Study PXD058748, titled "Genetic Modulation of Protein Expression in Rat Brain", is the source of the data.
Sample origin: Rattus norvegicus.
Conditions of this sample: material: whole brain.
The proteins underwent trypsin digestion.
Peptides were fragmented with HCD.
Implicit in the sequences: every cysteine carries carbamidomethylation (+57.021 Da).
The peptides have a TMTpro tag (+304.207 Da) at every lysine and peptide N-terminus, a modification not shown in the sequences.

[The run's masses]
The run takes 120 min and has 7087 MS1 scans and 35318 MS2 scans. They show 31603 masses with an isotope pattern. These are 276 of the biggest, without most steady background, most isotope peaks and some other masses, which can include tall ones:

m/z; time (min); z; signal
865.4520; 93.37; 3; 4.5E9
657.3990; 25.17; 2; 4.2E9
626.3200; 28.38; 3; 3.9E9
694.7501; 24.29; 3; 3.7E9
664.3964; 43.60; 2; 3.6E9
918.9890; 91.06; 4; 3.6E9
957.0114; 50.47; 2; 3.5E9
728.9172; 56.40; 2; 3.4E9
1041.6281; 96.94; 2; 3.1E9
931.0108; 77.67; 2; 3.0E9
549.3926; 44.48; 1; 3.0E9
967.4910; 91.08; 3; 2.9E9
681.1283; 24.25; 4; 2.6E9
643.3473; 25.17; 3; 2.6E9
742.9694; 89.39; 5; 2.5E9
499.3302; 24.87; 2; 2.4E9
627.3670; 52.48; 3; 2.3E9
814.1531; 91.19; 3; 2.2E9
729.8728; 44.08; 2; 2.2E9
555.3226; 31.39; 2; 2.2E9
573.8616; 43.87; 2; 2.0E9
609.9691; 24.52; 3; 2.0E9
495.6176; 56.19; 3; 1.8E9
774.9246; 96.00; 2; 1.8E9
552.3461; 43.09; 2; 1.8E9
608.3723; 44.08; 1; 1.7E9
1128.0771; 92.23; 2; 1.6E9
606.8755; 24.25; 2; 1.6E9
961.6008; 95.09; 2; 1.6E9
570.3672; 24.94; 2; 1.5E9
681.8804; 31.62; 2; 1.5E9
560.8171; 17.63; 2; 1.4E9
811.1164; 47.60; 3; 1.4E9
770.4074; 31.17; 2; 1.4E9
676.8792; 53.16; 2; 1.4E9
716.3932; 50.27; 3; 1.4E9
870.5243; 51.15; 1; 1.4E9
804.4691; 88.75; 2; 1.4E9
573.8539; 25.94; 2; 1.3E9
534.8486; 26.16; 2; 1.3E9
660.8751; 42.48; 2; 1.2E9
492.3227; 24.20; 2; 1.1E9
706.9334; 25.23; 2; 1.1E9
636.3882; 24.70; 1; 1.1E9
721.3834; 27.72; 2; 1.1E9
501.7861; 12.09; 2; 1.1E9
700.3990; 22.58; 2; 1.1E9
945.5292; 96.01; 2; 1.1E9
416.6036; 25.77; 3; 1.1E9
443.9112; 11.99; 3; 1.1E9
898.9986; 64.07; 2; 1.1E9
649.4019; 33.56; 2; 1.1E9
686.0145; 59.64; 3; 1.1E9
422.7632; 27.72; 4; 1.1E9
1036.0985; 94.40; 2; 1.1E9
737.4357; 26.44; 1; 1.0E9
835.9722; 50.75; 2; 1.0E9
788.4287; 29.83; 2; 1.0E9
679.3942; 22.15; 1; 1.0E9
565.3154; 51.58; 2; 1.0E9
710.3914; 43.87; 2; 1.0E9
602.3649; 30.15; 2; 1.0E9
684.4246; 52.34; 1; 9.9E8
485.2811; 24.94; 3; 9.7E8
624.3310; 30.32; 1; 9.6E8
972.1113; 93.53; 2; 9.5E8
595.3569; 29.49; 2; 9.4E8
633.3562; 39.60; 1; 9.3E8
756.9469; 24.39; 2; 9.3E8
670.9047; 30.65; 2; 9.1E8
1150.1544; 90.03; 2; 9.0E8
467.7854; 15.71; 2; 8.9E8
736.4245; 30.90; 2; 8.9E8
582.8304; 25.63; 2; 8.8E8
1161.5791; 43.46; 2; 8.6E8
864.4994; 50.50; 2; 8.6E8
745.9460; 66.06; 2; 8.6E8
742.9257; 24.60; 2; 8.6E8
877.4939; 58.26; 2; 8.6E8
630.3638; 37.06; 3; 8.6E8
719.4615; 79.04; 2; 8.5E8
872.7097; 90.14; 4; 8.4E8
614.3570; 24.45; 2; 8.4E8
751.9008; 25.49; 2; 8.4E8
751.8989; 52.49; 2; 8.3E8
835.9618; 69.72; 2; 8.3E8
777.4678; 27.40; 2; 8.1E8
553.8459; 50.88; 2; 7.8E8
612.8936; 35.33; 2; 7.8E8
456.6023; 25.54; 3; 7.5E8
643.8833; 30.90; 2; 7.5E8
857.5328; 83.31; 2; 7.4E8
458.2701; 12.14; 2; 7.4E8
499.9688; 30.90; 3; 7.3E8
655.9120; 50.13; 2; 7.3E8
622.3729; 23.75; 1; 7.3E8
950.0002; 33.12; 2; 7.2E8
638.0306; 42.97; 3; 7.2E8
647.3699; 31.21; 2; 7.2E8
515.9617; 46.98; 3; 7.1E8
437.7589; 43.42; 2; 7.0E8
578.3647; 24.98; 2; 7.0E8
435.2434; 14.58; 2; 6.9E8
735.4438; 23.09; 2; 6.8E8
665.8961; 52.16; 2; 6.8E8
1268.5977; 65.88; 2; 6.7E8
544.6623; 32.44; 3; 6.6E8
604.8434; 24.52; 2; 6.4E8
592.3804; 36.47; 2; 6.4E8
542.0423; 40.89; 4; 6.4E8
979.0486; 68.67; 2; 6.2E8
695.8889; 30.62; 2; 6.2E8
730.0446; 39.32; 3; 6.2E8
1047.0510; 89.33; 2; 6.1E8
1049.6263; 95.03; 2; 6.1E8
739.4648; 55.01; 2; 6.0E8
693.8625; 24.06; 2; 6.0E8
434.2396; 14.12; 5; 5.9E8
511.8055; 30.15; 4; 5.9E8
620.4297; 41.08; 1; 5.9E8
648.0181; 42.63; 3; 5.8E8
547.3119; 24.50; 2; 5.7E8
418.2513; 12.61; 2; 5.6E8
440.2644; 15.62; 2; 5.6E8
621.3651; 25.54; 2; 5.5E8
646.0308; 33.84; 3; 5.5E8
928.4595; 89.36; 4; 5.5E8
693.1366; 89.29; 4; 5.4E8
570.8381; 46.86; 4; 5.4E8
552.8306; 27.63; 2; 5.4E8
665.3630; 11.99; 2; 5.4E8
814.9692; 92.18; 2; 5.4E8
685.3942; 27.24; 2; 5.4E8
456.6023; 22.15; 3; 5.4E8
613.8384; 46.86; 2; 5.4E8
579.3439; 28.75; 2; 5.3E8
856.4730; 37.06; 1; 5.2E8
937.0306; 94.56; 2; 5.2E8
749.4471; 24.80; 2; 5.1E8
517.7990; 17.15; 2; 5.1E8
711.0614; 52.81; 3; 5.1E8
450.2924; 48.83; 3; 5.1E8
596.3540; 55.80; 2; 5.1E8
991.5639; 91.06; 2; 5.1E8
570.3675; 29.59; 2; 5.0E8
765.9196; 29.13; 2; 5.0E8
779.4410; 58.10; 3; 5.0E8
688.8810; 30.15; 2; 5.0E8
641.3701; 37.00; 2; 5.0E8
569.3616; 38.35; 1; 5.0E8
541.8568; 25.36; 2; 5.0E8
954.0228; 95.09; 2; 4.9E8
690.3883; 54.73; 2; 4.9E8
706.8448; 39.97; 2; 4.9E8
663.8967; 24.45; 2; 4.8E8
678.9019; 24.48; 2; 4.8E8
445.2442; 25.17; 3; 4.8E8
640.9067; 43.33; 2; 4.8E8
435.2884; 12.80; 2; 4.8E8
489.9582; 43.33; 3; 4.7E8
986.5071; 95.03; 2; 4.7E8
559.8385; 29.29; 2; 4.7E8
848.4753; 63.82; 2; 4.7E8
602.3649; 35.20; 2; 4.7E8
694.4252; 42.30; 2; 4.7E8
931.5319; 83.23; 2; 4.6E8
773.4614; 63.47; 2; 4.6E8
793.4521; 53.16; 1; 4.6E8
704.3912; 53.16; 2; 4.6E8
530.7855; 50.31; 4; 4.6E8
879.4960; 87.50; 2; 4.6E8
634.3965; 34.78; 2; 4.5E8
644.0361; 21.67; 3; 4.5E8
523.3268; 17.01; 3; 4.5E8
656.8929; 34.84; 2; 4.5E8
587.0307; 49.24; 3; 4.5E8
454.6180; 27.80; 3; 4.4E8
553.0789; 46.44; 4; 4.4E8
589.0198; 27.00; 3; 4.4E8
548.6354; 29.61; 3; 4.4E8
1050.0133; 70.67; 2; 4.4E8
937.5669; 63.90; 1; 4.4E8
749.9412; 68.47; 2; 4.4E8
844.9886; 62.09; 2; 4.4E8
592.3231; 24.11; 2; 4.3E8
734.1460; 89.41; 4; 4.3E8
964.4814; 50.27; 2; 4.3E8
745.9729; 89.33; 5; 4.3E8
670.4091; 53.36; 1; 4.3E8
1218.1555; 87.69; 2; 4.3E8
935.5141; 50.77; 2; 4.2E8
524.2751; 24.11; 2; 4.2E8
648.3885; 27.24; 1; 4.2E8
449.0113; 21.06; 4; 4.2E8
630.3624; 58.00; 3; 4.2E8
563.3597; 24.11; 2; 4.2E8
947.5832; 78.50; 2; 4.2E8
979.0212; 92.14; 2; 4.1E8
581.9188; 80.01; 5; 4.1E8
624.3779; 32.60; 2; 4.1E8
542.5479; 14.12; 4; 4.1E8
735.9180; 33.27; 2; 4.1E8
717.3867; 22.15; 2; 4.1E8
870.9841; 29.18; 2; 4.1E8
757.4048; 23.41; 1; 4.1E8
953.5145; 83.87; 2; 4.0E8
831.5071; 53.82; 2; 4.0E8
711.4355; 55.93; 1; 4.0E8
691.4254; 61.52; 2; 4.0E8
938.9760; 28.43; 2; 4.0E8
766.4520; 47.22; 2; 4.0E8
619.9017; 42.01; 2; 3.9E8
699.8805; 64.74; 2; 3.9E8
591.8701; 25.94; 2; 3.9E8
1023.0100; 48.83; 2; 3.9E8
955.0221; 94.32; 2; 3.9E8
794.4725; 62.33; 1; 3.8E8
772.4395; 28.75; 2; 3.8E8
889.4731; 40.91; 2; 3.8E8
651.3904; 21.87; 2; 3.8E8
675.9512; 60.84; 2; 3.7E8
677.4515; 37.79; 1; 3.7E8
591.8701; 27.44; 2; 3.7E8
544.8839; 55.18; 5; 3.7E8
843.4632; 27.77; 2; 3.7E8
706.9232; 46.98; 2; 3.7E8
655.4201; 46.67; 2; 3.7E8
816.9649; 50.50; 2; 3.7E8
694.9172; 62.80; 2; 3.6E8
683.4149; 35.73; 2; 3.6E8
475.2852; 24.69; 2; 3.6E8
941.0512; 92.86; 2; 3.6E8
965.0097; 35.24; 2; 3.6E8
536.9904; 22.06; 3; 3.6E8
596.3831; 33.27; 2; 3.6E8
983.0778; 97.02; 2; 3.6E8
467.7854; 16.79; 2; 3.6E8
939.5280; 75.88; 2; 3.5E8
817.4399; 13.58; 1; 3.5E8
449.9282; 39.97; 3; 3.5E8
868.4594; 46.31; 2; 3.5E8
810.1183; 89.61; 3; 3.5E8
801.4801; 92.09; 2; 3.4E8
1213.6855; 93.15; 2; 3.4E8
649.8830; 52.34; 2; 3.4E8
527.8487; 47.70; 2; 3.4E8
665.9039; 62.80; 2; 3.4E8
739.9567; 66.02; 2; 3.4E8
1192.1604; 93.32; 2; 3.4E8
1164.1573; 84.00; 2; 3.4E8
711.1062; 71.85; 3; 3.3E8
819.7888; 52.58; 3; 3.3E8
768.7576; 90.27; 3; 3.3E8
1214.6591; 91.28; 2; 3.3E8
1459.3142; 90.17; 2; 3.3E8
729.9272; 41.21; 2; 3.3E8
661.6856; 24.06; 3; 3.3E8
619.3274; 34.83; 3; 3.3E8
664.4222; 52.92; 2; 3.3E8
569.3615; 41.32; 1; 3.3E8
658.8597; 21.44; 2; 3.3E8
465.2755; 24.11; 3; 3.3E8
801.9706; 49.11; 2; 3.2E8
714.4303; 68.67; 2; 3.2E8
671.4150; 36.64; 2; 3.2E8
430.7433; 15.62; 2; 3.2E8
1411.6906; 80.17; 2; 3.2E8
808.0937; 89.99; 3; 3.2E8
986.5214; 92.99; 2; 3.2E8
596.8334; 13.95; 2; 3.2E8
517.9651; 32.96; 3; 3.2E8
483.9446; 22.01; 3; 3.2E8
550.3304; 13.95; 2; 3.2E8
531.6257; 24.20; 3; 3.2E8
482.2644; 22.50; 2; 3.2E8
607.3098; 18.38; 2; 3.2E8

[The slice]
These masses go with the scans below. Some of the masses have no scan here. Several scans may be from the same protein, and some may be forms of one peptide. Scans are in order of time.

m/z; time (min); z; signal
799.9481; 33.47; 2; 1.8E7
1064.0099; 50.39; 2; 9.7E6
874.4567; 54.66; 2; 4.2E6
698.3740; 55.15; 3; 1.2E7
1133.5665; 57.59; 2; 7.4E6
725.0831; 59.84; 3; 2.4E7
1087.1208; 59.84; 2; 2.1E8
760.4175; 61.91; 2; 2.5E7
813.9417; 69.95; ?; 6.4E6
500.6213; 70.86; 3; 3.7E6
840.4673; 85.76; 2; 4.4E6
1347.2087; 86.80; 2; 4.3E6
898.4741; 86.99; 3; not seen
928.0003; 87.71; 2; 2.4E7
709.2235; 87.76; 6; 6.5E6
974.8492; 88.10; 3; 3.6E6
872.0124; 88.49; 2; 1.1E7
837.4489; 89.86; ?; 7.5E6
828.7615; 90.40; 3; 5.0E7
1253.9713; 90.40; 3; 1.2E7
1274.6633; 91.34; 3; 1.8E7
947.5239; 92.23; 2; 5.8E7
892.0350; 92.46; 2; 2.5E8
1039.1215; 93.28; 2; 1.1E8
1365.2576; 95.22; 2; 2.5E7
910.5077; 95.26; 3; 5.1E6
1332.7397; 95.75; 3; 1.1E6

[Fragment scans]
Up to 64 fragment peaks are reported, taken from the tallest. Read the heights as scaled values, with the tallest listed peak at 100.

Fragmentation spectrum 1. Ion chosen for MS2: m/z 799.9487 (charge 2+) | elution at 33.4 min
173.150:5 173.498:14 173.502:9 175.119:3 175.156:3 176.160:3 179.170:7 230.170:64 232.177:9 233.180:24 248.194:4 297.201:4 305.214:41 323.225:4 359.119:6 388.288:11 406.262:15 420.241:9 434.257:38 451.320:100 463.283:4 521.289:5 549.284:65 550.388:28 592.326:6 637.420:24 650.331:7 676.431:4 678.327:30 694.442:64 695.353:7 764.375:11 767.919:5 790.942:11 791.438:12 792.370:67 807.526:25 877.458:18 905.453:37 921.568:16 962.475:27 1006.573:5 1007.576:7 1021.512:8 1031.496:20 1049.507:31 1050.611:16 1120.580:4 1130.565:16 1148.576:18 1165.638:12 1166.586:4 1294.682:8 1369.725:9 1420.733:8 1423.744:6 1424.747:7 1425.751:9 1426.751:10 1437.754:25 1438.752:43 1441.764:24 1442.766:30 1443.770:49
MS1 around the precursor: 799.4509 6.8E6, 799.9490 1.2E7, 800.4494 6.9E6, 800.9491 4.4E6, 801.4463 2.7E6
Suggested sequence: EDENLGSVK (very high, 99%)
Ion assignments:
m/z 305.21: cleaved tag
m/z 359.12: internal DEN
m/z 406.26: a1
m/z 434.26: b1
m/z 451.32: y1
m/z 521.29: a2
m/z 549.28: b2
m/z 550.39: y2
m/z 637.42: y3
m/z 650.33: a3
m/z 676.43: y4-H2O
m/z 678.33: b3
m/z 694.44: y4
m/z 764.38: a4
m/z 790.94: p-H2O^2
m/z 791.44: p-NH3^2
m/z 792.37: b4
m/z 807.53: y5
m/z 877.46: a5
m/z 905.45: b5
m/z 921.57: y6
m/z 962.48: b6
m/z 1021.51: a7
m/z 1031.50: b7-H2O
m/z 1049.51: b7
m/z 1050.61: y7
m/z 1120.58: a8
m/z 1130.57: b8-H2O
m/z 1148.58: b8
m/z 1165.64: y8

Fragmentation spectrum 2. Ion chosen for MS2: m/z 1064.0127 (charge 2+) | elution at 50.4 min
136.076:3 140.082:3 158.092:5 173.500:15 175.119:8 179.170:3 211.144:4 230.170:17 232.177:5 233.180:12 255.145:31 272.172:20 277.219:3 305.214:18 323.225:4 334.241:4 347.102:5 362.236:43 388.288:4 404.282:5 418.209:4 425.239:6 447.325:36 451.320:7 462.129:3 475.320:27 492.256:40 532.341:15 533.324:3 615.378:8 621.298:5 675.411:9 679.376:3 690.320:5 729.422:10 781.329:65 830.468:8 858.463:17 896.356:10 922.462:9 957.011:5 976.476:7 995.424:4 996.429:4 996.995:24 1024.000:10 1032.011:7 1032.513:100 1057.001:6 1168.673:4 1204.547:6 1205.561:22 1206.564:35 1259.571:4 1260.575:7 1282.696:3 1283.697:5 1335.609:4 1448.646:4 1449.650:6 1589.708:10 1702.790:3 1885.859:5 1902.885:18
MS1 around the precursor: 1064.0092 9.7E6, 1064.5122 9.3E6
Suggested sequence: GIGM[Oxidation]NEPLVDCEGYPR (very high, 99%)
Ion assignments:
m/z 136.08: Y immonium
m/z 158.09: y1-NH3
m/z 175.12: y1
m/z 211.14: internal PL
m/z 255.15: y2-NH3
m/z 272.17: y2
m/z 305.21: cleaved tag
m/z 334.24: a1
m/z 347.10: internal CEG
m/z 362.24: b1
m/z 418.21: y3-NH3
m/z 425.24: internal PLVD
m/z 447.33: a2
m/z 462.13: internal DCEG
m/z 475.32: b2
m/z 492.26: y4
m/z 532.34: b3
m/z 615.38: b4-CH4SO
m/z 621.30: y5
m/z 679.38: b4
m/z 729.42: b5-CH4SO
m/z 781.33: y6
m/z 858.46: b6-CH4SO
m/z 896.36: y7
m/z 922.46: b6
m/z 995.42: y8
m/z 996.43: y8 isotope
m/z 1032.01: p-CH4SO^2
m/z 1205.56: y10
m/z 1282.70: b10-CH4SO
m/z 1283.70: b10-CH4SO isotope
m/z 1448.65: y12
m/z 1449.65: y12 isotope

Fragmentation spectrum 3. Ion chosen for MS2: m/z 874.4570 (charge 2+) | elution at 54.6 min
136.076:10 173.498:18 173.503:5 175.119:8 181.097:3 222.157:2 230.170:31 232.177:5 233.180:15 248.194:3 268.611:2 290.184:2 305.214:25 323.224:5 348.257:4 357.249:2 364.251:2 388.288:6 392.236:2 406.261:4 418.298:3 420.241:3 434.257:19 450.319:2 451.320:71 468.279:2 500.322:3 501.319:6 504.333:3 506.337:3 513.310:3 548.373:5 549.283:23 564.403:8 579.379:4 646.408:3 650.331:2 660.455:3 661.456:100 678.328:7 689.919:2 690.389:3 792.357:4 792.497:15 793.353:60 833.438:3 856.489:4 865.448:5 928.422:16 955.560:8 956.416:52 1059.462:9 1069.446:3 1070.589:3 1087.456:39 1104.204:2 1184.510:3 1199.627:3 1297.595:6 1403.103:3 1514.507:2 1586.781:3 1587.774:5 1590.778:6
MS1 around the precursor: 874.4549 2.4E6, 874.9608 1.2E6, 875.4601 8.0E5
Suggested sequence: EDEDYMPIK (very high, 99%)
Ion assignments:
m/z 136.08: Y immonium
m/z 305.21: cleaved tag
m/z 406.26: a1
m/z 434.26: b1
m/z 451.32: y1
m/z 549.28: b2
m/z 564.40: y2
m/z 650.33: a3
m/z 661.46: y3
m/z 678.33: b3
m/z 792.50: y4
m/z 793.35: b4
m/z 865.45: p-H2O^2
m/z 928.42: a5
m/z 955.56: y5
m/z 956.42: b5
m/z 1059.46: a6
m/z 1069.45: b6-H2O
m/z 1070.59: y6
m/z 1087.46: b6
m/z 1184.51: b7
m/z 1199.63: y7
m/z 1297.60: b8

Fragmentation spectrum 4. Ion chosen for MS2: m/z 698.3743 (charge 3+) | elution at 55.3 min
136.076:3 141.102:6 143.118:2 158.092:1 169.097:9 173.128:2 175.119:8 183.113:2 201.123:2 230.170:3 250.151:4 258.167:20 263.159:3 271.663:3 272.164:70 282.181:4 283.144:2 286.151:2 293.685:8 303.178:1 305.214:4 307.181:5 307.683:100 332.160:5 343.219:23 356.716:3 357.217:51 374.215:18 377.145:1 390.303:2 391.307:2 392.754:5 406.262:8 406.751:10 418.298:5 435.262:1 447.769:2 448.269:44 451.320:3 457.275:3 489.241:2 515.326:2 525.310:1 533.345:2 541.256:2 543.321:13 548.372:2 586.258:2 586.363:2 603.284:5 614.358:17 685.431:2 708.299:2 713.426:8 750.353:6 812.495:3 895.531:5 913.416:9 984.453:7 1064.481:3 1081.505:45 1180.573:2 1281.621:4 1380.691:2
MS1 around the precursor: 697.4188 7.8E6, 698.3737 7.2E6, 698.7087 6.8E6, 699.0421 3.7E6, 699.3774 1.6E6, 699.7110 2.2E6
Suggested sequence: IYEENDRGVFDK (moderate, 80%)
Ion assignments:
m/z 136.08: Y immonium
m/z 357.22: y3^2
m/z 390.30: a1
m/z 406.75: y4^2
m/z 418.30: b1
m/z 435.26: y5^2
m/z 451.32: y1
m/z 713.43: y3
m/z 812.50: y4

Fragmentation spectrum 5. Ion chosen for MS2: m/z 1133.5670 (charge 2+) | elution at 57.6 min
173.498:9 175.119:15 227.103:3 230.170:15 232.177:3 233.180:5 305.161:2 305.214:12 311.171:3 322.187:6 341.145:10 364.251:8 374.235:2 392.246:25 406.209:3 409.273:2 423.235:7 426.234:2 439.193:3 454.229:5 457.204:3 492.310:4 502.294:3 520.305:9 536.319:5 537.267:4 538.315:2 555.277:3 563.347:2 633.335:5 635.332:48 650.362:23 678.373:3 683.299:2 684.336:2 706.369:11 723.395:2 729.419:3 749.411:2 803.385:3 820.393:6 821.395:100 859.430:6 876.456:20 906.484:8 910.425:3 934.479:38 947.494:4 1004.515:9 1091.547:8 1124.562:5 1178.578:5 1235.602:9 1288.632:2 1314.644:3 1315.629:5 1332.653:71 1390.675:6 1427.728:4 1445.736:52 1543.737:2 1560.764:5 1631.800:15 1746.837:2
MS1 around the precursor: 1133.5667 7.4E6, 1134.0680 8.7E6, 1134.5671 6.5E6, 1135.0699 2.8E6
Suggested sequence: SQDADLPGSSGAPENLTFR (very high, 99%)
Ion assignments:
m/z 175.12: y1
m/z 227.10: internal PE
m/z 305.16: y2-NH3
m/z 305.21: cleaved tag
m/z 322.19: y2
m/z 341.15: internal PEN
m/z 364.25: a1
m/z 392.25: b1
m/z 406.21: y3-NH3
m/z 423.24: y3
m/z 454.23: internal PENL
m/z 457.20: internal PGSSGA
m/z 492.31: a2
m/z 502.29: b2-H2O
m/z 520.31: b2
m/z 536.32: y4
m/z 537.27: y10-H2O^2
m/z 555.28: internal PENLT
m/z 633.34: y5-NH3
m/z 635.33: b3
m/z 650.36: y5
m/z 678.37: a4
m/z 706.37: b4
m/z 803.39: b5-H2O
m/z 821.40: b5
m/z 859.43: y7-NH3
m/z 876.46: y7
m/z 906.48: a6
m/z 934.48: b6
m/z 947.49: y8
m/z 1004.52: y9
m/z 1091.55: y10
m/z 1124.56: p-H2O^2
m/z 1178.58: y11
m/z 1235.60: y12
m/z 1314.64: y13-H2O
m/z 1315.63: y13-NH3
m/z 1332.65: y13
m/z 1390.68: b12
m/z 1427.73: y14-H2O
m/z 1445.74: y14
m/z 1543.74: y15-NH3
m/z 1560.76: y15
m/z 1631.80: y16
m/z 1746.84: y17

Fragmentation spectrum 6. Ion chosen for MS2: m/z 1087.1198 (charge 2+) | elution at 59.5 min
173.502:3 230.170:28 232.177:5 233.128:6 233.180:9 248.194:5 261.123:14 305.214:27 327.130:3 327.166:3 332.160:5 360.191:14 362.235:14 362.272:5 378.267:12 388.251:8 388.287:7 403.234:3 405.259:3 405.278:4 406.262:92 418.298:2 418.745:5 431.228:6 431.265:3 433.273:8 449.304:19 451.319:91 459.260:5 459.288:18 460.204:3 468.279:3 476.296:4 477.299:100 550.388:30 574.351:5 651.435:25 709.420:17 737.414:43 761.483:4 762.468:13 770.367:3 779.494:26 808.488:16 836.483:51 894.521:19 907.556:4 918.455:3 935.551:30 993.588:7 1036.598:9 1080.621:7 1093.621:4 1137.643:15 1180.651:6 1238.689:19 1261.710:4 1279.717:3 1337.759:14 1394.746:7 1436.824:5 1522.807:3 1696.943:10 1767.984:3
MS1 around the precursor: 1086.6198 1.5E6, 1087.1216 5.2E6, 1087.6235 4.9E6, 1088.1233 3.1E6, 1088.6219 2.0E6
Suggested sequence: TAPYVVTGSVDQTVK (very high, 99%)
Ion assignments:
m/z 233.13: internal PY-CO
m/z 261.12: internal PY
m/z 305.21: cleaved tag
m/z 332.16: internal APY
m/z 360.19: internal PYV
m/z 378.27: a1
m/z 406.26: b1
m/z 431.23: internal APYV
m/z 449.30: a2
m/z 451.32: y1
m/z 459.26: internal PYVV
m/z 459.29: b2-H2O
m/z 477.30: b2
m/z 550.39: y2
m/z 574.35: b3
m/z 651.44: y3
m/z 709.42: a4
m/z 737.41: b4
m/z 761.48: y4-H2O
m/z 762.47: y4-NH3
m/z 779.49: y4
m/z 808.49: a5
m/z 836.48: b5
m/z 894.52: y5
m/z 907.56: a6
m/z 935.55: b6
m/z 993.59: y6
m/z 1036.60: b7
m/z 1080.62: y7
m/z 1093.62: b8
m/z 1137.64: y8
m/z 1180.65: b9
m/z 1238.69: y9
m/z 1261.71: b10-H2O
m/z 1279.72: b10
m/z 1337.76: y10
m/z 1394.75: b11
m/z 1436.82: y11
m/z 1522.81: b12
m/z 1696.94: y13
m/z 1767.98: y14

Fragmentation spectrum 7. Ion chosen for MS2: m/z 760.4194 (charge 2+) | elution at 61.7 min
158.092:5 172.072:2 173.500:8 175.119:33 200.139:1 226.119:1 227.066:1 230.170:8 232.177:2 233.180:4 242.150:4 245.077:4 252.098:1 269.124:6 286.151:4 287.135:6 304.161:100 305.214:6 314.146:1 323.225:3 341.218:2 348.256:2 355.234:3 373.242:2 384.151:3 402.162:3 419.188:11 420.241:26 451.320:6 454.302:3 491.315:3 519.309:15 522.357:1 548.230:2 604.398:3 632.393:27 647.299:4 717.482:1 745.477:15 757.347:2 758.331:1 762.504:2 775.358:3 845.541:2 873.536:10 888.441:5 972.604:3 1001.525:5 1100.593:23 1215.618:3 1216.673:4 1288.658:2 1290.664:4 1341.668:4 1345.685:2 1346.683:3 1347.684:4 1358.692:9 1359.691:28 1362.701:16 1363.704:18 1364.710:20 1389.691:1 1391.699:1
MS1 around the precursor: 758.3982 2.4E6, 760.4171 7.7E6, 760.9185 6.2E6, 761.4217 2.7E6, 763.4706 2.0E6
Suggested sequence: DVLLQVEDER (very high, 99%)
Ion assignments:
m/z 158.09: y1-NH3
m/z 175.12: y1
m/z 227.07: internal ED-H2O
m/z 242.15: internal LQ
m/z 245.08: internal ED
m/z 286.15: y2-H2O
m/z 287.14: y2-NH3
m/z 304.16: y2
m/z 305.21: cleaved tag
m/z 341.22: internal LQV
m/z 355.23: internal LLQ
m/z 402.16: y3-NH3
m/z 419.19: y3
m/z 420.24: b1
m/z 454.30: internal VLLQ
m/z 491.32: a2
m/z 519.31: b2
m/z 548.23: y4
m/z 604.40: a3
m/z 632.39: b3
m/z 647.30: y5
m/z 717.48: a4
m/z 745.48: b4
m/z 757.35: y6-H2O
m/z 758.33: y6-NH3
m/z 775.36: y6
m/z 845.54: a5
m/z 873.54: b5
m/z 888.44: y7
m/z 972.60: b6
m/z 1001.53: y8
m/z 1100.59: y9
m/z 1216.67: b8

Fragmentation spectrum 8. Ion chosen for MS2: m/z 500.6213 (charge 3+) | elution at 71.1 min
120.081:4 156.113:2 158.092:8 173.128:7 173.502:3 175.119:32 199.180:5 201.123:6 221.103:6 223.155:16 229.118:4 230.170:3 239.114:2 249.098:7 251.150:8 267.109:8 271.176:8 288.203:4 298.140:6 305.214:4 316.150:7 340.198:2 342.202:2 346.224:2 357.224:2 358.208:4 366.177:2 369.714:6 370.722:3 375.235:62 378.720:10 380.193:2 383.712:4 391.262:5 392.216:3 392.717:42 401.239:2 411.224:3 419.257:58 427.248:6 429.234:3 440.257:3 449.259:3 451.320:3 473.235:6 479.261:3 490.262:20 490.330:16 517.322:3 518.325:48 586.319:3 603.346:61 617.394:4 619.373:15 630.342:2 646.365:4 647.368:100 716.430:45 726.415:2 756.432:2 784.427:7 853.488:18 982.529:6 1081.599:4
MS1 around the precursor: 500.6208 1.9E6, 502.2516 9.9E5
Suggested sequence: NVEHIIDSLR (very high, 99%)
Ion assignments:
m/z 158.09: y1-NH3
m/z 173.13: internal SL-CO
m/z 175.12: y1
m/z 201.12: internal SL
m/z 223.16: internal HI-CO
m/z 229.12: internal VE
m/z 239.11: internal EH-CO
m/z 249.10: internal EH-H2O
m/z 251.15: internal HI
m/z 267.11: internal EH
m/z 271.18: y2-NH3
m/z 288.20: y2
m/z 298.14: internal IDS-H2O
m/z 305.21: cleaved tag
m/z 316.15: internal IDS
m/z 342.20: internal IID
m/z 357.22: y3-H2O
m/z 358.21: y3-NH3
m/z 366.18: internal VEH
m/z 375.24: y3
m/z 380.19: internal EHI
m/z 383.71: b4-H2O^2
m/z 391.26: a1
m/z 392.72: b4^2
m/z 419.26: b1
m/z 427.25: y7^2
m/z 429.23: internal IIDS
m/z 440.26: b5-H2O^2
m/z 449.26: b5^2
m/z 473.24: y4-NH3
m/z 479.26: internal VEHI
m/z 490.26: y4
m/z 490.33: a2
m/z 518.33: b2
m/z 586.32: y5-NH3
m/z 603.35: y5
m/z 619.37: a3
m/z 630.34: b3-NH3
m/z 647.37: b3
m/z 716.43: y6
m/z 756.43: a4
m/z 784.43: b4
m/z 853.49: y7
m/z 982.53: y8
m/z 1081.60: y9

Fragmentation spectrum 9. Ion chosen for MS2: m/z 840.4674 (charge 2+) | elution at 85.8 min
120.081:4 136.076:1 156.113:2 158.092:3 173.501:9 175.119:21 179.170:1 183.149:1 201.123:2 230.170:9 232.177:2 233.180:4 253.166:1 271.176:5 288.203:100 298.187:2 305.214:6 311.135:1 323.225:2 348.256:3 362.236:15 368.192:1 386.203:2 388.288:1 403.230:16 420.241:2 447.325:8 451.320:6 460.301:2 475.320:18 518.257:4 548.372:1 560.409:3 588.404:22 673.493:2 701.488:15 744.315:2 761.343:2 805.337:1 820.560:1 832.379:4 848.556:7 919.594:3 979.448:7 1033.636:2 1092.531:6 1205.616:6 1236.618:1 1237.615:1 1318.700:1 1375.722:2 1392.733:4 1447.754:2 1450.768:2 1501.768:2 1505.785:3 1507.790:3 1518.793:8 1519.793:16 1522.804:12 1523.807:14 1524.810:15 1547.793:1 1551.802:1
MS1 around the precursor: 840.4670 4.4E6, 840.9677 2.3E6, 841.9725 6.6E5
Suggested sequence: GIIIFANEDDIR (very high, 99%)
Ion assignments:
m/z 120.08: F immonium
m/z 158.09: y1-NH3
m/z 175.12: y1
m/z 271.18: y2-NH3
m/z 288.20: y2
m/z 305.21: cleaved tag
m/z 362.24: b1
m/z 386.20: y3-NH3
m/z 403.23: y3
m/z 447.33: a2
m/z 475.32: b2
m/z 518.26: y4
m/z 560.41: a3
m/z 588.40: b3
m/z 673.49: a4
m/z 701.49: b4
m/z 744.32: y6-NH3
m/z 761.34: y6
m/z 820.56: a5
m/z 832.38: y7
m/z 848.56: b5
m/z 919.59: b6
m/z 979.45: y8
m/z 1033.64: b7
m/z 1092.53: y9
m/z 1205.62: y10
m/z 1318.70: y11
m/z 1392.73: b10

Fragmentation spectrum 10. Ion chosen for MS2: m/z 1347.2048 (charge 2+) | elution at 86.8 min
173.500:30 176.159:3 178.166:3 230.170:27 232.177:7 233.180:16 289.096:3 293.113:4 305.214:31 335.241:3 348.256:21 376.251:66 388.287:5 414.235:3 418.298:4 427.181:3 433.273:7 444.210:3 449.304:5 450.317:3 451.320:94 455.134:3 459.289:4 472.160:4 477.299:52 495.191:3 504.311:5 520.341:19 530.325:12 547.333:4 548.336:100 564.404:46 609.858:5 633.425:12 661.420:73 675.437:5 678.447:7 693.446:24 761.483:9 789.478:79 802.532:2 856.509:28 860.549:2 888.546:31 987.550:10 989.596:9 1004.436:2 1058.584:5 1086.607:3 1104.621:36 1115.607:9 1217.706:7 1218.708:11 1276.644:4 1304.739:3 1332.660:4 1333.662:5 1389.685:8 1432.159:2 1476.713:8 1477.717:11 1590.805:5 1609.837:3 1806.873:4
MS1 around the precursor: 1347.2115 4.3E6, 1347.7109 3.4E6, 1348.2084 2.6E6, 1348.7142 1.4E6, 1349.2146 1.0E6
Suggested sequence: ATAIQVTDISGGCGAMYEIK (very high, 99%)
Ion assignments:
m/z 289.10: internal CGA
m/z 293.11: internal YE
m/z 305.21: cleaved tag
m/z 348.26: a1
m/z 376.25: b1
m/z 414.24: internal TAIQ
m/z 444.21: internal QVTD
m/z 449.30: a2
m/z 451.32: y1
m/z 459.29: b2-H2O
m/z 477.30: b2
m/z 495.19: internal AMYE
m/z 520.34: a3
m/z 530.33: b3-H2O
m/z 548.34: b3
m/z 564.40: y2
m/z 633.43: a4
m/z 661.42: b4
m/z 675.44: y3-H2O
m/z 693.45: y3
m/z 761.48: a5
m/z 789.48: b5
m/z 856.51: y4
m/z 860.55: a6
m/z 888.55: b6
m/z 987.55: y5
m/z 989.60: b7
m/z 1058.58: y6
m/z 1086.61: b8-H2O
m/z 1104.62: b8
m/z 1115.61: y7
m/z 1217.71: b9
m/z 1304.74: b10
m/z 1332.66: y9
m/z 1333.66: y9 isotope
m/z 1389.69: y10
m/z 1476.71: y11
m/z 1477.72: y11 isotope

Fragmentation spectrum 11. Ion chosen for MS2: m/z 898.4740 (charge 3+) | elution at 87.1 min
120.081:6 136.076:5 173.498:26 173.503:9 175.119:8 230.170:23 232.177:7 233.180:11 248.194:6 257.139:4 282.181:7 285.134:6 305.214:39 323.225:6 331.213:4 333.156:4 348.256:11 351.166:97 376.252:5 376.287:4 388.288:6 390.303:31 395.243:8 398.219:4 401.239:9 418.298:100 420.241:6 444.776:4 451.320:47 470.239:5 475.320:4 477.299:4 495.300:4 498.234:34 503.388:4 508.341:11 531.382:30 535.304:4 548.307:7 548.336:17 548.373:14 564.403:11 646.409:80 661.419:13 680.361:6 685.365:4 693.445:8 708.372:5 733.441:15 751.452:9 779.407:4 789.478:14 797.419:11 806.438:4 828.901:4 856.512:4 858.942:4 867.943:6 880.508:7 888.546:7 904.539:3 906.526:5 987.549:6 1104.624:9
The same neutral mass as scan 10, at another charge and at about the same time. Recurring here: scan 10's b5, b6, b8, y1, y2, y3, y4 and y5.
Suggested sequence: ATAIQVTDISGGCGAMYEIK (very high, 99%)
Ion assignments:
m/z 136.08: Y immonium
m/z 305.21: cleaved tag
m/z 348.26: a1
m/z 376.25: b1
m/z 420.24: y4-NH3^2
m/z 451.32: y1
m/z 477.30: b2
m/z 548.34: b3
m/z 564.40: y2
m/z 661.42: b4
m/z 693.45: y3
m/z 789.48: b5
m/z 856.51: y4
m/z 888.55: b6
m/z 987.55: y5
m/z 1104.62: b8

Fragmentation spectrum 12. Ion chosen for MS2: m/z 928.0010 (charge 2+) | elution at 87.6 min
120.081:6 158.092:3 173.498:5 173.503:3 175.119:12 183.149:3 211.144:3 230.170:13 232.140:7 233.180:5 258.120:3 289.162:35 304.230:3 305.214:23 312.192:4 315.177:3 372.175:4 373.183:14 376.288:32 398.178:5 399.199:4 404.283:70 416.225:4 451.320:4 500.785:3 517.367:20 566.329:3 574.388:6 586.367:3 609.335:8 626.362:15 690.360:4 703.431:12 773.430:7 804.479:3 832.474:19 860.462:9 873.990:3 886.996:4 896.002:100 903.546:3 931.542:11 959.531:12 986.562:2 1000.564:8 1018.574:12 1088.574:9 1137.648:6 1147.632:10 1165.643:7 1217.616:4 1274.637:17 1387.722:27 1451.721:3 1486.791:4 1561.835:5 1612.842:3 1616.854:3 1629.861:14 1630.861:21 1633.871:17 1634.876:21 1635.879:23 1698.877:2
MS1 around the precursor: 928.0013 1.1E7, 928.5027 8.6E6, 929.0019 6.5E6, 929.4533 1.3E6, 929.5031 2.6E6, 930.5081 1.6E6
Suggested sequence: VLGEEVSFPLTM[Oxidation]GR (very high, 99%)
Ion assignments:
m/z 120.08: F immonium
m/z 158.09: y1-NH3
m/z 175.12: y1
m/z 232.14: y2
m/z 305.21: cleaved tag
m/z 312.19: internal PLT
m/z 315.18: y3-CH4SO
m/z 376.29: a1
m/z 404.28: b1
m/z 416.23: y4-CH4SO
m/z 517.37: b2
m/z 574.39: b3
m/z 626.36: y6-CH4SO
m/z 690.36: y6
m/z 703.43: b4
m/z 773.43: y7-CH4SO
m/z 804.48: a5
m/z 832.47: b5
m/z 860.46: y8-CH4SO
m/z 896.00: p-CH4SO^2
m/z 903.55: a6
m/z 931.54: b6
m/z 959.53: y9-CH4SO
m/z 1000.56: b7-H2O
m/z 1018.57: b7
m/z 1088.57: y10-CH4SO
m/z 1137.65: a8
m/z 1147.63: b8-H2O
m/z 1165.64: b8
m/z 1217.62: y11-CH4SO
m/z 1274.64: y12-CH4SO
m/z 1387.72: y13-CH4SO
m/z 1451.72: y13

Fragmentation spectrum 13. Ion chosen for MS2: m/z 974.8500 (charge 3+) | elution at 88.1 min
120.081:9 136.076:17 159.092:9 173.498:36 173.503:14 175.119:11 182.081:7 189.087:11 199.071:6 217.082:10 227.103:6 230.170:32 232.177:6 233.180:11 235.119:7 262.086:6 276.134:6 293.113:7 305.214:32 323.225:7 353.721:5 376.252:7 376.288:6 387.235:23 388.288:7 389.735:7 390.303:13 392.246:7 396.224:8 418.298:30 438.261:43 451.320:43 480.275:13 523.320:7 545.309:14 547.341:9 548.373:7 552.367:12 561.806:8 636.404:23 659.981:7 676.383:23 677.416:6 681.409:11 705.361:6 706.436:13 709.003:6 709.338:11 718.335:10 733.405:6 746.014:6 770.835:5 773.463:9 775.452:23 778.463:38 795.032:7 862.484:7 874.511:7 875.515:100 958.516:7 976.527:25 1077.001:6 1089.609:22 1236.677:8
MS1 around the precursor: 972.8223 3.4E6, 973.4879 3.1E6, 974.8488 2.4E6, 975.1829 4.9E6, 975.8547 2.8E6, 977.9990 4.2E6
Suggested sequence: LEEVSNIFQSSGVESHPPETK (very high, 99%)
Ion assignments:
m/z 120.08: F immonium
m/z 189.09: internal ES-CO
m/z 199.07: internal ES-H2O
m/z 217.08: internal ES
m/z 227.10: internal PE
m/z 235.12: internal HP
m/z 276.13: internal FQ
m/z 305.21: cleaved tag
m/z 389.74: y4^2
m/z 390.30: a1
m/z 418.30: b1
m/z 438.26: y5^2
m/z 451.32: y1
m/z 547.34: b2
m/z 552.37: y2
m/z 676.38: b3
m/z 681.41: y3
m/z 775.45: b4
m/z 778.46: y4
m/z 862.48: b5
m/z 875.52: y5
m/z 958.52: b6-H2O
m/z 976.53: b6
m/z 1089.61: b7
m/z 1236.68: b8

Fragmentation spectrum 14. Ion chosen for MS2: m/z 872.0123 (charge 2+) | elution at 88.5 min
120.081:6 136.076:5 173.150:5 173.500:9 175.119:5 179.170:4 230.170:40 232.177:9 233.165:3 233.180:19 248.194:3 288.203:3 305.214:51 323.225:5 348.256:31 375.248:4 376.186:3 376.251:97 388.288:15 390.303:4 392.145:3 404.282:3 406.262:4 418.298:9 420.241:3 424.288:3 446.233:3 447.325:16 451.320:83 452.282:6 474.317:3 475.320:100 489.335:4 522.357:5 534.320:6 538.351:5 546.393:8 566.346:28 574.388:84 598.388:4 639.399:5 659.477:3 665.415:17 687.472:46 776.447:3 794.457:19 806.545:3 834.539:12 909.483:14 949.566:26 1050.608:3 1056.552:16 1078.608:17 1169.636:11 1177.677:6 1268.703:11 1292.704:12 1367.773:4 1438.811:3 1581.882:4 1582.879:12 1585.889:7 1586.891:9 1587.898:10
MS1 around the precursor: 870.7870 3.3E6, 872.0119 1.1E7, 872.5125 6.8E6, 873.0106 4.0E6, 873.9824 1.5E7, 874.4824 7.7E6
Suggested sequence: not identified

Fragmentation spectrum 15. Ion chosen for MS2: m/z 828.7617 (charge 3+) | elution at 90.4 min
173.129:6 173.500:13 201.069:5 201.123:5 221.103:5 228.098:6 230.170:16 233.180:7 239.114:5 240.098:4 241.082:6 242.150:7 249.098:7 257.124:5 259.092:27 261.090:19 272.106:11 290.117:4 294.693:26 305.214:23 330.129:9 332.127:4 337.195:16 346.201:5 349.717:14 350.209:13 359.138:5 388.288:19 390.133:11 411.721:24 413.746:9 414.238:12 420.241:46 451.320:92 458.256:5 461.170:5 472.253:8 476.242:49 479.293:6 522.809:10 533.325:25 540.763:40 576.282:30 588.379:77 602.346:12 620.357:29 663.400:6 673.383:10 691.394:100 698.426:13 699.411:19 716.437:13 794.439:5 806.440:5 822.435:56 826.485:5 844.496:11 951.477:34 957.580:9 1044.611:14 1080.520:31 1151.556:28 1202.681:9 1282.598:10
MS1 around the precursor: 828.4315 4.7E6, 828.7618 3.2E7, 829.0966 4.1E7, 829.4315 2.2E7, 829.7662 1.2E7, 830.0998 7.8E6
Suggested sequence: DISAMEEAMSASLQQHK (very high, 99%)
Ion assignments:
m/z 173.13: internal IS-CO
m/z 201.12: internal IS
m/z 241.08: internal EE-H2O
m/z 242.15: internal LQ
m/z 257.12: internal QQ
m/z 259.09: internal EE
m/z 261.09: internal ME
m/z 272.11: internal SAM-H2O
m/z 290.12: internal SAM
m/z 294.69: y2^2
m/z 305.21: cleaved tag
m/z 330.13: internal EEA
m/z 332.13: internal AME
m/z 350.21: y3-NH3^2
m/z 390.13: internal MEE
m/z 414.24: y4-NH3^2
m/z 420.24: b1
m/z 451.32: y1
m/z 461.17: internal AMEE
m/z 479.29: y5^2
m/z 522.81: y6^2
m/z 533.33: b2
m/z 588.38: y2
m/z 602.35: b3-H2O
m/z 620.36: b3
m/z 663.40: a4
m/z 673.38: b4-H2O
m/z 691.39: b4
m/z 698.43: y3-H2O
m/z 699.41: y3-NH3
m/z 716.44: y3
m/z 794.44: a5
m/z 822.44: b5
m/z 826.49: y4-H2O
m/z 844.50: y4
m/z 951.48: b6
m/z 957.58: y5
m/z 1044.61: y6
m/z 1080.52: b7
m/z 1151.56: b8
m/z 1202.68: y8
m/z 1282.60: b9

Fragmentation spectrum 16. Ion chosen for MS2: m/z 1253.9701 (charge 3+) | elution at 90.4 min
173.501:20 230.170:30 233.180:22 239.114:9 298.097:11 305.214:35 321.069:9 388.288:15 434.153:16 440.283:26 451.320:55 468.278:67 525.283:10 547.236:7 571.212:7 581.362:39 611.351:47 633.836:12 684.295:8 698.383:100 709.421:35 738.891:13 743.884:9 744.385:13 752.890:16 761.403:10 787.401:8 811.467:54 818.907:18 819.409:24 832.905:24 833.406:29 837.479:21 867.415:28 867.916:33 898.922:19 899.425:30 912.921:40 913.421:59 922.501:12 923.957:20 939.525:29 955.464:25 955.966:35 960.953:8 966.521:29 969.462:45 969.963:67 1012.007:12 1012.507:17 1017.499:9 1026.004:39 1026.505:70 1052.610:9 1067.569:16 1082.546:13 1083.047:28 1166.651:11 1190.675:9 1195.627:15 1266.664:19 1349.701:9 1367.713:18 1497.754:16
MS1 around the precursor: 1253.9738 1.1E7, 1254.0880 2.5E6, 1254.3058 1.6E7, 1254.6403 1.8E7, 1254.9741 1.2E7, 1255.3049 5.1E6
Suggested sequence: YLQQETQATHCCLLLVSEDNLQLSCK (very high, 99%)
Ion assignments:
m/z 239.11: internal TH
m/z 298.10: internal HC
m/z 305.21: cleaved tag
m/z 321.07: internal CC
m/z 434.15: internal CCL
m/z 440.28: a1
m/z 451.32: y1
m/z 468.28: b1
m/z 547.24: internal CCLL
m/z 571.21: internal HCCL
m/z 581.36: b2
m/z 611.35: y2
m/z 698.38: y3
m/z 709.42: b3
m/z 743.88: b10-H2O^2
m/z 744.39: b10-H2O^2 isotope
m/z 752.89: b10^2
m/z 811.47: y4
m/z 832.91: b11^2
m/z 833.41: b11^2 isotope
m/z 837.48: b4
m/z 912.92: b12^2
m/z 913.42: b12^2 isotope
m/z 922.50: y5-NH3
m/z 939.53: y5
m/z 960.95: b13-NH3^2
m/z 966.52: b5
m/z 969.46: b13^2
m/z 969.96: b13^2 isotope
m/z 1017.50: b14-NH3^2
m/z 1026.00: b14^2
m/z 1026.51: b14^2 isotope
m/z 1052.61: y6
m/z 1067.57: b6
m/z 1082.55: b15^2
m/z 1083.05: b15^2 isotope
m/z 1166.65: y7
m/z 1195.63: b7
m/z 1266.66: b8
m/z 1349.70: b9-H2O
m/z 1367.71: b9
m/z 1497.75: y10

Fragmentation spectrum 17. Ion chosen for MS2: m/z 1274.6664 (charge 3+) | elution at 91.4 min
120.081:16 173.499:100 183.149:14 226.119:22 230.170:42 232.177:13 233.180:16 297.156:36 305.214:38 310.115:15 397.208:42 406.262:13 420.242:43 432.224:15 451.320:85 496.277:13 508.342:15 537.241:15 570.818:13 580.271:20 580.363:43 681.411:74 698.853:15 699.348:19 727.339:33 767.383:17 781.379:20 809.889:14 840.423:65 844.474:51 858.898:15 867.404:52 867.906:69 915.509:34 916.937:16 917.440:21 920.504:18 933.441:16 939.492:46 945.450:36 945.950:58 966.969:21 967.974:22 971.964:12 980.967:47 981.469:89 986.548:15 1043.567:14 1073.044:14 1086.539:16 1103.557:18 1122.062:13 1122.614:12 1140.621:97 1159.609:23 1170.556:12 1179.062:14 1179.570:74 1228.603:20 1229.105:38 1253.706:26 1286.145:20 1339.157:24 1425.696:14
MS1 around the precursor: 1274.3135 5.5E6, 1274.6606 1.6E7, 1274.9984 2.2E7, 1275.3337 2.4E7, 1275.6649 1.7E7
Suggested sequence: DCFIVYQGHHGDVGAPIADVILPGAAYTEK (very high, 99%)
Ion assignments:
m/z 120.08: F immonium
m/z 226.12: internal GAP
m/z 297.16: internal PGAA
m/z 305.21: cleaved tag
m/z 310.12: internal HGD
m/z 397.21: internal PIAD
m/z 420.24: b1
m/z 451.32: y1
m/z 496.28: internal PIADV
m/z 570.82: y8^2
m/z 580.27: b2
m/z 580.36: y2
m/z 681.41: y3
m/z 699.35: a3
m/z 727.34: b3
m/z 781.38: b10^2
m/z 809.89: b11^2
m/z 840.42: b4
m/z 844.47: y4
m/z 858.90: b12-NH3^2
m/z 867.40: b12^2
m/z 867.91: b12^2 isotope
m/z 915.51: y5
m/z 916.94: b13^2
m/z 917.44: b13^2 isotope
m/z 939.49: b5
m/z 945.45: b14^2
m/z 945.95: b14^2 isotope
m/z 971.96: b15-H2O^2
m/z 980.97: b15^2
m/z 981.47: b15^2 isotope
m/z 986.55: y6
m/z 1043.57: y7
m/z 1122.61: y8-H2O
m/z 1140.62: y8
m/z 1170.56: b19-NH3^2
m/z 1179.06: b19^2
m/z 1228.60: b20^2
m/z 1229.11: b20^2 isotope
m/z 1253.71: y9

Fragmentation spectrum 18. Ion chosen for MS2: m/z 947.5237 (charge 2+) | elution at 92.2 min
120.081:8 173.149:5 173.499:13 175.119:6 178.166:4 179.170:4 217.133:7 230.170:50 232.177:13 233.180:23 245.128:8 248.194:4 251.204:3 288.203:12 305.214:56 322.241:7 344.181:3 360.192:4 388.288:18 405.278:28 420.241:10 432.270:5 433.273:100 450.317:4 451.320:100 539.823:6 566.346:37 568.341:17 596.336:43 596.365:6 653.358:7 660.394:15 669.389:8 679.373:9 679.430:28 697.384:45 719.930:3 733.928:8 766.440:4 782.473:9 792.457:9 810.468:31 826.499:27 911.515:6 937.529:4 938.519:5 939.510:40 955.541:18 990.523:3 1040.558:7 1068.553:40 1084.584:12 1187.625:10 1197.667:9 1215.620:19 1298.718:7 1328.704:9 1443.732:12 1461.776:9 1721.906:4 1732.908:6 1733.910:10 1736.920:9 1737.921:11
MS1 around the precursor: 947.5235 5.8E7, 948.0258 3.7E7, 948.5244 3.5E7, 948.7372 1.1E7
Suggested sequence: QYTLEEFLDK (very high, 99%)
Ion assignments:
m/z 120.08: F immonium
m/z 305.21: cleaved tag
m/z 344.18: internal TLE
m/z 405.28: a1
m/z 433.27: b1
m/z 451.32: y1
m/z 566.35: y2
m/z 568.34: a2
m/z 596.34: b2
m/z 669.39: a3
m/z 679.37: b3-H2O
m/z 679.43: y3
m/z 697.38: b3
m/z 782.47: a4
m/z 792.46: b4-H2O
m/z 810.47: b4
m/z 826.50: y4
m/z 911.52: a5
m/z 937.53: y5-H2O
m/z 938.52: p-H2O^2
m/z 939.51: b5
m/z 955.54: y5
m/z 1040.56: a6
m/z 1068.55: b6
m/z 1084.58: y6
m/z 1187.63: a7
m/z 1197.67: y7
m/z 1215.62: b7
m/z 1298.72: y8
m/z 1328.70: b8
m/z 1443.73: b9
m/z 1461.78: y9

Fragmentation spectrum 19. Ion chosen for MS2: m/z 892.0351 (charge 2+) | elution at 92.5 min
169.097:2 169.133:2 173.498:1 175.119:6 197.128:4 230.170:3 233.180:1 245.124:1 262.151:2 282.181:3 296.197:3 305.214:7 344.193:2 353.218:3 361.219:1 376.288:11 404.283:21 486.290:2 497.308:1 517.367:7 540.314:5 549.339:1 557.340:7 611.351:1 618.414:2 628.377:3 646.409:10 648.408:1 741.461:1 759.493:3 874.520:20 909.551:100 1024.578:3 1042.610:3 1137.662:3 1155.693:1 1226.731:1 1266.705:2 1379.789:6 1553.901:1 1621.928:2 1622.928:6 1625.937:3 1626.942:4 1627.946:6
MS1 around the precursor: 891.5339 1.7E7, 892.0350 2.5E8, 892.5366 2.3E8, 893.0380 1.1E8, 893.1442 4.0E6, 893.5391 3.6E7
Suggested sequence: VLELDPALAPVVSR (very high, 99%)
Ion assignments:
m/z 169.10: internal PA
m/z 169.13: internal PV-CO
m/z 175.12: y1
m/z 197.13: internal PV
m/z 245.12: y2-NH3
m/z 262.15: y2
m/z 282.18: internal PAL
m/z 296.20: internal PVV
m/z 305.21: cleaved tag
m/z 344.19: y3-NH3
m/z 353.22: internal PALA
m/z 361.22: y3
m/z 376.29: a1
m/z 404.28: b1
m/z 517.37: b2
m/z 540.31: y5-NH3
m/z 549.34: internal PALAPV
m/z 557.34: y5
m/z 611.35: y6-NH3
m/z 618.41: a3
m/z 628.38: y6
m/z 646.41: b3
m/z 741.46: y7
m/z 759.49: b4
m/z 874.52: b5
m/z 909.55: y9
m/z 1024.58: y10
m/z 1042.61: b7
m/z 1137.66: y11
m/z 1155.69: b8
m/z 1226.73: b9
m/z 1266.71: y12
m/z 1379.79: y13

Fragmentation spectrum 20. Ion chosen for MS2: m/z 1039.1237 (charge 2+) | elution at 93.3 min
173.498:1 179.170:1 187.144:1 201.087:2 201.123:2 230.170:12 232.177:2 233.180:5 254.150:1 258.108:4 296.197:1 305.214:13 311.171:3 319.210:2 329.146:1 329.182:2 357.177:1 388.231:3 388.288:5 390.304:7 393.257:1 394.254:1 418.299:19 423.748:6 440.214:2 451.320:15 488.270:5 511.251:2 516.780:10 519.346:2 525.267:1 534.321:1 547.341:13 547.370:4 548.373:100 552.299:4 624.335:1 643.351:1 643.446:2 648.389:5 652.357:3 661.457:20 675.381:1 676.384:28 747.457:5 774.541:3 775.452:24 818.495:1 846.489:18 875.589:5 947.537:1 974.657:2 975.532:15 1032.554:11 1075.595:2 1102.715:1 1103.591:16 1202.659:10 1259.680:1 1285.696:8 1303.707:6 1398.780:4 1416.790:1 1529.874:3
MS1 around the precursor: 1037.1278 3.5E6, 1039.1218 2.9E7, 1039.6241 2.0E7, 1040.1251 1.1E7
Suggested sequence: LEEVAEGAVTILPK (very high, 99%)
Ion assignments:
m/z 201.09: internal AE
m/z 201.12: internal VT
m/z 258.11: internal AEG
m/z 305.21: cleaved tag
m/z 329.15: internal AEGA
m/z 329.18: internal GAVT
m/z 357.18: internal VAEG
m/z 390.30: a1
m/z 418.30: b1
m/z 451.32: y1
m/z 519.35: a2
m/z 547.34: b2
m/z 548.37: y2
m/z 643.45: y3-H2O
m/z 648.39: a3
m/z 661.46: y3
m/z 676.38: b3
m/z 747.46: a4
m/z 774.54: y4
m/z 775.45: b4
m/z 818.50: a5
m/z 846.49: b5
m/z 875.59: y5
m/z 947.54: a6
m/z 974.66: y6
m/z 975.53: b6
m/z 1032.55: b7
m/z 1075.60: a8
m/z 1102.72: y8
m/z 1103.59: b8
m/z 1202.66: b9
m/z 1285.70: b10-H2O
m/z 1303.71: b10
m/z 1398.78: b11-H2O
m/z 1416.79: b11
m/z 1529.87: b12

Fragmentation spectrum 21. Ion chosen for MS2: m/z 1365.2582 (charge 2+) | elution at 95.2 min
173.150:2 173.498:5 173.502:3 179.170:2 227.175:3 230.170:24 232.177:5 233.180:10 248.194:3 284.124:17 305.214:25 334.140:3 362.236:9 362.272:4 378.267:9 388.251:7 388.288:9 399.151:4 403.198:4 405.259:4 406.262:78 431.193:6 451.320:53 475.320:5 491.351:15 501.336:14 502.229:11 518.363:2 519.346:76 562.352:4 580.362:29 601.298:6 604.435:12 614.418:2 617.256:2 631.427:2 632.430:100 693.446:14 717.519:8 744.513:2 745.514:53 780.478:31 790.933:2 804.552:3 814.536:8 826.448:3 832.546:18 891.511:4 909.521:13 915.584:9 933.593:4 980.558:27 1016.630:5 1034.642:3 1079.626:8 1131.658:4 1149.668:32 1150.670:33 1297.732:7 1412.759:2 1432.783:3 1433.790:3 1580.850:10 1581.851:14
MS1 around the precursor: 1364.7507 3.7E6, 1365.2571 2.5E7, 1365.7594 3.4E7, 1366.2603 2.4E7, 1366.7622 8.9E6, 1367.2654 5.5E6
Suggested sequence: TILLSTTDPADFAVAESLEK (very high, 99%)
Ion assignments:
m/z 227.18: internal IL
m/z 284.12: internal DPA
m/z 305.21: cleaved tag
m/z 334.14: internal ADF
m/z 378.27: a1
m/z 399.15: internal DPAD
m/z 406.26: b1
m/z 431.19: internal PADF
m/z 451.32: y1
m/z 491.35: a2
m/z 501.34: b2-H2O
m/z 502.23: internal PADFA
m/z 519.35: b2
m/z 562.35: y2-H2O
m/z 580.36: y2
m/z 601.30: internal PADFAV
m/z 604.44: a3
m/z 614.42: b3-H2O
m/z 632.43: b3
m/z 693.45: y3
m/z 717.52: a4
m/z 745.51: b4
m/z 780.48: y4
m/z 790.93: y12^2
m/z 804.55: a5
m/z 814.54: b5-H2O
m/z 832.55: b5
m/z 891.51: y5-H2O
m/z 909.52: y5
m/z 915.58: b6-H2O
m/z 933.59: b6
m/z 980.56: y6
m/z 1016.63: b7-H2O
m/z 1034.64: b7
m/z 1079.63: y7
m/z 1131.66: b8-H2O
m/z 1149.67: b8
m/z 1150.67: y8
m/z 1297.73: y9
m/z 1412.76: y10
m/z 1432.78: b11
m/z 1433.79: b11 isotope
m/z 1580.85: y12
m/z 1581.85: y12 isotope

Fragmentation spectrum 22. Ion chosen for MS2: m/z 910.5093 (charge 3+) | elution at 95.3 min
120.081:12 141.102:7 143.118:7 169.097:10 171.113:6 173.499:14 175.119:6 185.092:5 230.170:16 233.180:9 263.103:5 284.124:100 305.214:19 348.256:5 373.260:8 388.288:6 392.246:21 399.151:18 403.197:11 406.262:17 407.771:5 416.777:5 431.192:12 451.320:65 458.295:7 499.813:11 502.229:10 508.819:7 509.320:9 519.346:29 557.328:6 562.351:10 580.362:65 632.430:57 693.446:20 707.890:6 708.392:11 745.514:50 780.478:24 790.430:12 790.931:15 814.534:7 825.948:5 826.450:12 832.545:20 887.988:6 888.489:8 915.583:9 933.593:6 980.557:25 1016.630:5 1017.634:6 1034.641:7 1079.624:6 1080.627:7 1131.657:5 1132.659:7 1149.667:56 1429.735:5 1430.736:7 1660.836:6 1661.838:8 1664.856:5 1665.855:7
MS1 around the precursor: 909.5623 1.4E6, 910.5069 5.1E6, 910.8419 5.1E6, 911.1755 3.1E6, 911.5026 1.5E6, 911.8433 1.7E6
The same neutral mass as scan 21, at another charge and at about the same time. Recurring here: that scan's b8, y1, y2, y3, y4, y6, y7 and y12^2.
Suggested sequence: TILLSTTDPADFAVAESLEK (very high, 99%)
Ion assignments:
m/z 120.08: F immonium
m/z 141.10: internal PA-CO
m/z 143.12: internal AV-CO
m/z 169.10: internal PA
m/z 171.11: internal AV
m/z 263.10: internal DF
m/z 284.12: internal DPA
m/z 305.21: cleaved tag
m/z 399.15: internal DPAD
m/z 406.26: b1
m/z 431.19: internal PADF
m/z 451.32: y1
m/z 502.23: internal PADFA
m/z 519.35: b2
m/z 562.35: y2-H2O
m/z 580.36: y2
m/z 632.43: b3
m/z 693.45: y3
m/z 745.51: b4
m/z 780.48: y4
m/z 790.93: y12^2
m/z 814.53: b5-H2O
m/z 832.55: b5
m/z 915.58: b6-H2O
m/z 933.59: b6
m/z 980.56: y6
m/z 1016.63: b7-H2O
m/z 1017.63: b7-H2O isotope
m/z 1034.64: b7
m/z 1079.62: y7
m/z 1080.63: y7 isotope
m/z 1131.66: b8-H2O
m/z 1132.66: y8-H2O
m/z 1149.67: b8

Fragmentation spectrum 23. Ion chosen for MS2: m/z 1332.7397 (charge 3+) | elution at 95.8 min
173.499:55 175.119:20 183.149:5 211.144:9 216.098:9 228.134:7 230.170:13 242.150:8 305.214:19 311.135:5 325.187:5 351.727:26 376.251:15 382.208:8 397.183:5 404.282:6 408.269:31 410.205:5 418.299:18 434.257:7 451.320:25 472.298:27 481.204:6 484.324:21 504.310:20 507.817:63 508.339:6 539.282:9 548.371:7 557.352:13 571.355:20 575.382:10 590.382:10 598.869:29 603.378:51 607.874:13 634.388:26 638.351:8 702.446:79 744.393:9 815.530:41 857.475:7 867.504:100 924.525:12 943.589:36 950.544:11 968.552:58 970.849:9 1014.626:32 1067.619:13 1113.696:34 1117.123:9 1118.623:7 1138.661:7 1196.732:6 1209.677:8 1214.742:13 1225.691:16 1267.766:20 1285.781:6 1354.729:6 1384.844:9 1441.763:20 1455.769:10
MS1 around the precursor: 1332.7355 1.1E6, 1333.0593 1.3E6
Suggested sequence: AQVVLQAVTAVQTANTPLSGTTVSESAVTPAQSPVLR (very high, 99%)
Ion assignments:
m/z 175.12: y1
m/z 183.15: internal PL-CO
m/z 211.14: internal PL
m/z 216.10: internal NT
m/z 228.13: internal QV
m/z 242.15: internal LQ
m/z 305.21: cleaved tag
m/z 376.25: b1
m/z 434.26: y8^2
m/z 484.32: y4
m/z 504.31: b2
m/z 571.36: y5
m/z 575.38: a3
m/z 603.38: b3
m/z 702.45: b4
m/z 815.53: b5
m/z 867.50: y8
m/z 943.59: b6
m/z 950.54: y9-H2O
m/z 968.55: y9
m/z 1014.63: b7
m/z 1067.62: y10
m/z 1113.70: b8
m/z 1138.66: y11
m/z 1196.73: b9-H2O
m/z 1214.74: b9
m/z 1225.69: y12
m/z 1267.77: b10-H2O
m/z 1285.78: b10
m/z 1354.73: y13
m/z 1384.84: b11
m/z 1441.76: y14

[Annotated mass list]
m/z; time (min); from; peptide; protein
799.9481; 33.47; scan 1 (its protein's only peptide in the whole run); EDENLGSVK; Hectd3 (rests on one peptide)
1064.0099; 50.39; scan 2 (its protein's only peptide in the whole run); GIGM[Oxidation]NEPLVDCEGYPR; Psmd9 (rests on one peptide)
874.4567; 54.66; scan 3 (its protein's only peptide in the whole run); EDEDYMPIK; Ppil4 (rests on one peptide)
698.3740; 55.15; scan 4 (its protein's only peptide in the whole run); IYEENDRGVFDK (uncertain); Scg3, if the peptide is right (rests on one peptide)
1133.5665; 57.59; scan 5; SQDADLPGSSGAPENLTFR; Afdn
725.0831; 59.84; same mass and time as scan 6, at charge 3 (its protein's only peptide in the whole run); TAPYVVTGSVDQTVK; Pafah1b1 (rests on one peptide)
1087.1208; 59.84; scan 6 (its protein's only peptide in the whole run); TAPYVVTGSVDQTVK; Pafah1b1 (rests on one peptide)
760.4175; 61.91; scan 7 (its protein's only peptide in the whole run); DVLLQVEDER; Myh9 (rests on one peptide)
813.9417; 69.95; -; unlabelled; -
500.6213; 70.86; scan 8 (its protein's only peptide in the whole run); NVEHIIDSLR; Nadk2 (rests on one peptide)
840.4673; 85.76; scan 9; GIIIFANEDDIR; Grm4 (or a close relative)
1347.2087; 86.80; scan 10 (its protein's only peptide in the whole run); ATAIQVTDISGGCGAMYEIK; Bola3 (rests on one peptide)
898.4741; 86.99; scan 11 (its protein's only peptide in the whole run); ATAIQVTDISGGCGAMYEIK; Bola3 (rests on one peptide)
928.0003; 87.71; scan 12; VLGEEVSFPLTM[Oxidation]GR; Pde2a
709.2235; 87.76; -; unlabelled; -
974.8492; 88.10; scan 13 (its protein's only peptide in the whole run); LEEVSNIFQSSGVESHPPETK; Stard7 (rests on one peptide)
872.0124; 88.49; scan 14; unlabelled; -
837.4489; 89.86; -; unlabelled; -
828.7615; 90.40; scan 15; DISAMEEAMSASLQQHK; Exoc4
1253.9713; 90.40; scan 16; YLQQETQATHCCLLLVSEDNLQLSCK; Pde2a
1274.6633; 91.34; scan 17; DCFIVYQGHHGDVGAPIADVILPGAAYTEK; Ndufs1
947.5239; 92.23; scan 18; QYTLEEFLDK; Cit
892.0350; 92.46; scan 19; VLELDPALAPVVSR; Aip
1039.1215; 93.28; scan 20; LEEVAEGAVTILPK; Grm4
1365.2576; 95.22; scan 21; TILLSTTDPADFAVAESLEK; Afdn
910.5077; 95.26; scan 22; TILLSTTDPADFAVAESLEK; Afdn
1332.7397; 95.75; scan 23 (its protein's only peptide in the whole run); AQVVLQAVTAVQTANTPLSGTTVSESAVTPAQSPVLR; Ptbp2 (rests on one peptide)

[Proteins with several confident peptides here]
- Scans 5, 21 and 22: 2 peptides of Afadin (Afdn, O35889). These scans cover residues 265-284 and 1779-1797 of its 1829 residues.
- Scans 9 and 20: 2 peptides of Metabotropic glutamate receptor 4 (Grm4, P31423). These scans cover residues 280-291 and 324-337 of its 912 residues. 1 of the peptides could also come from a close relative.
- Scans 12 and 16: 2 peptides of cGMP-dependent 3',5'-cyclic phosphodiesterase (Pde2a, Q01062). These scans cover residues 239-264 and 270-283 of its 928 residues.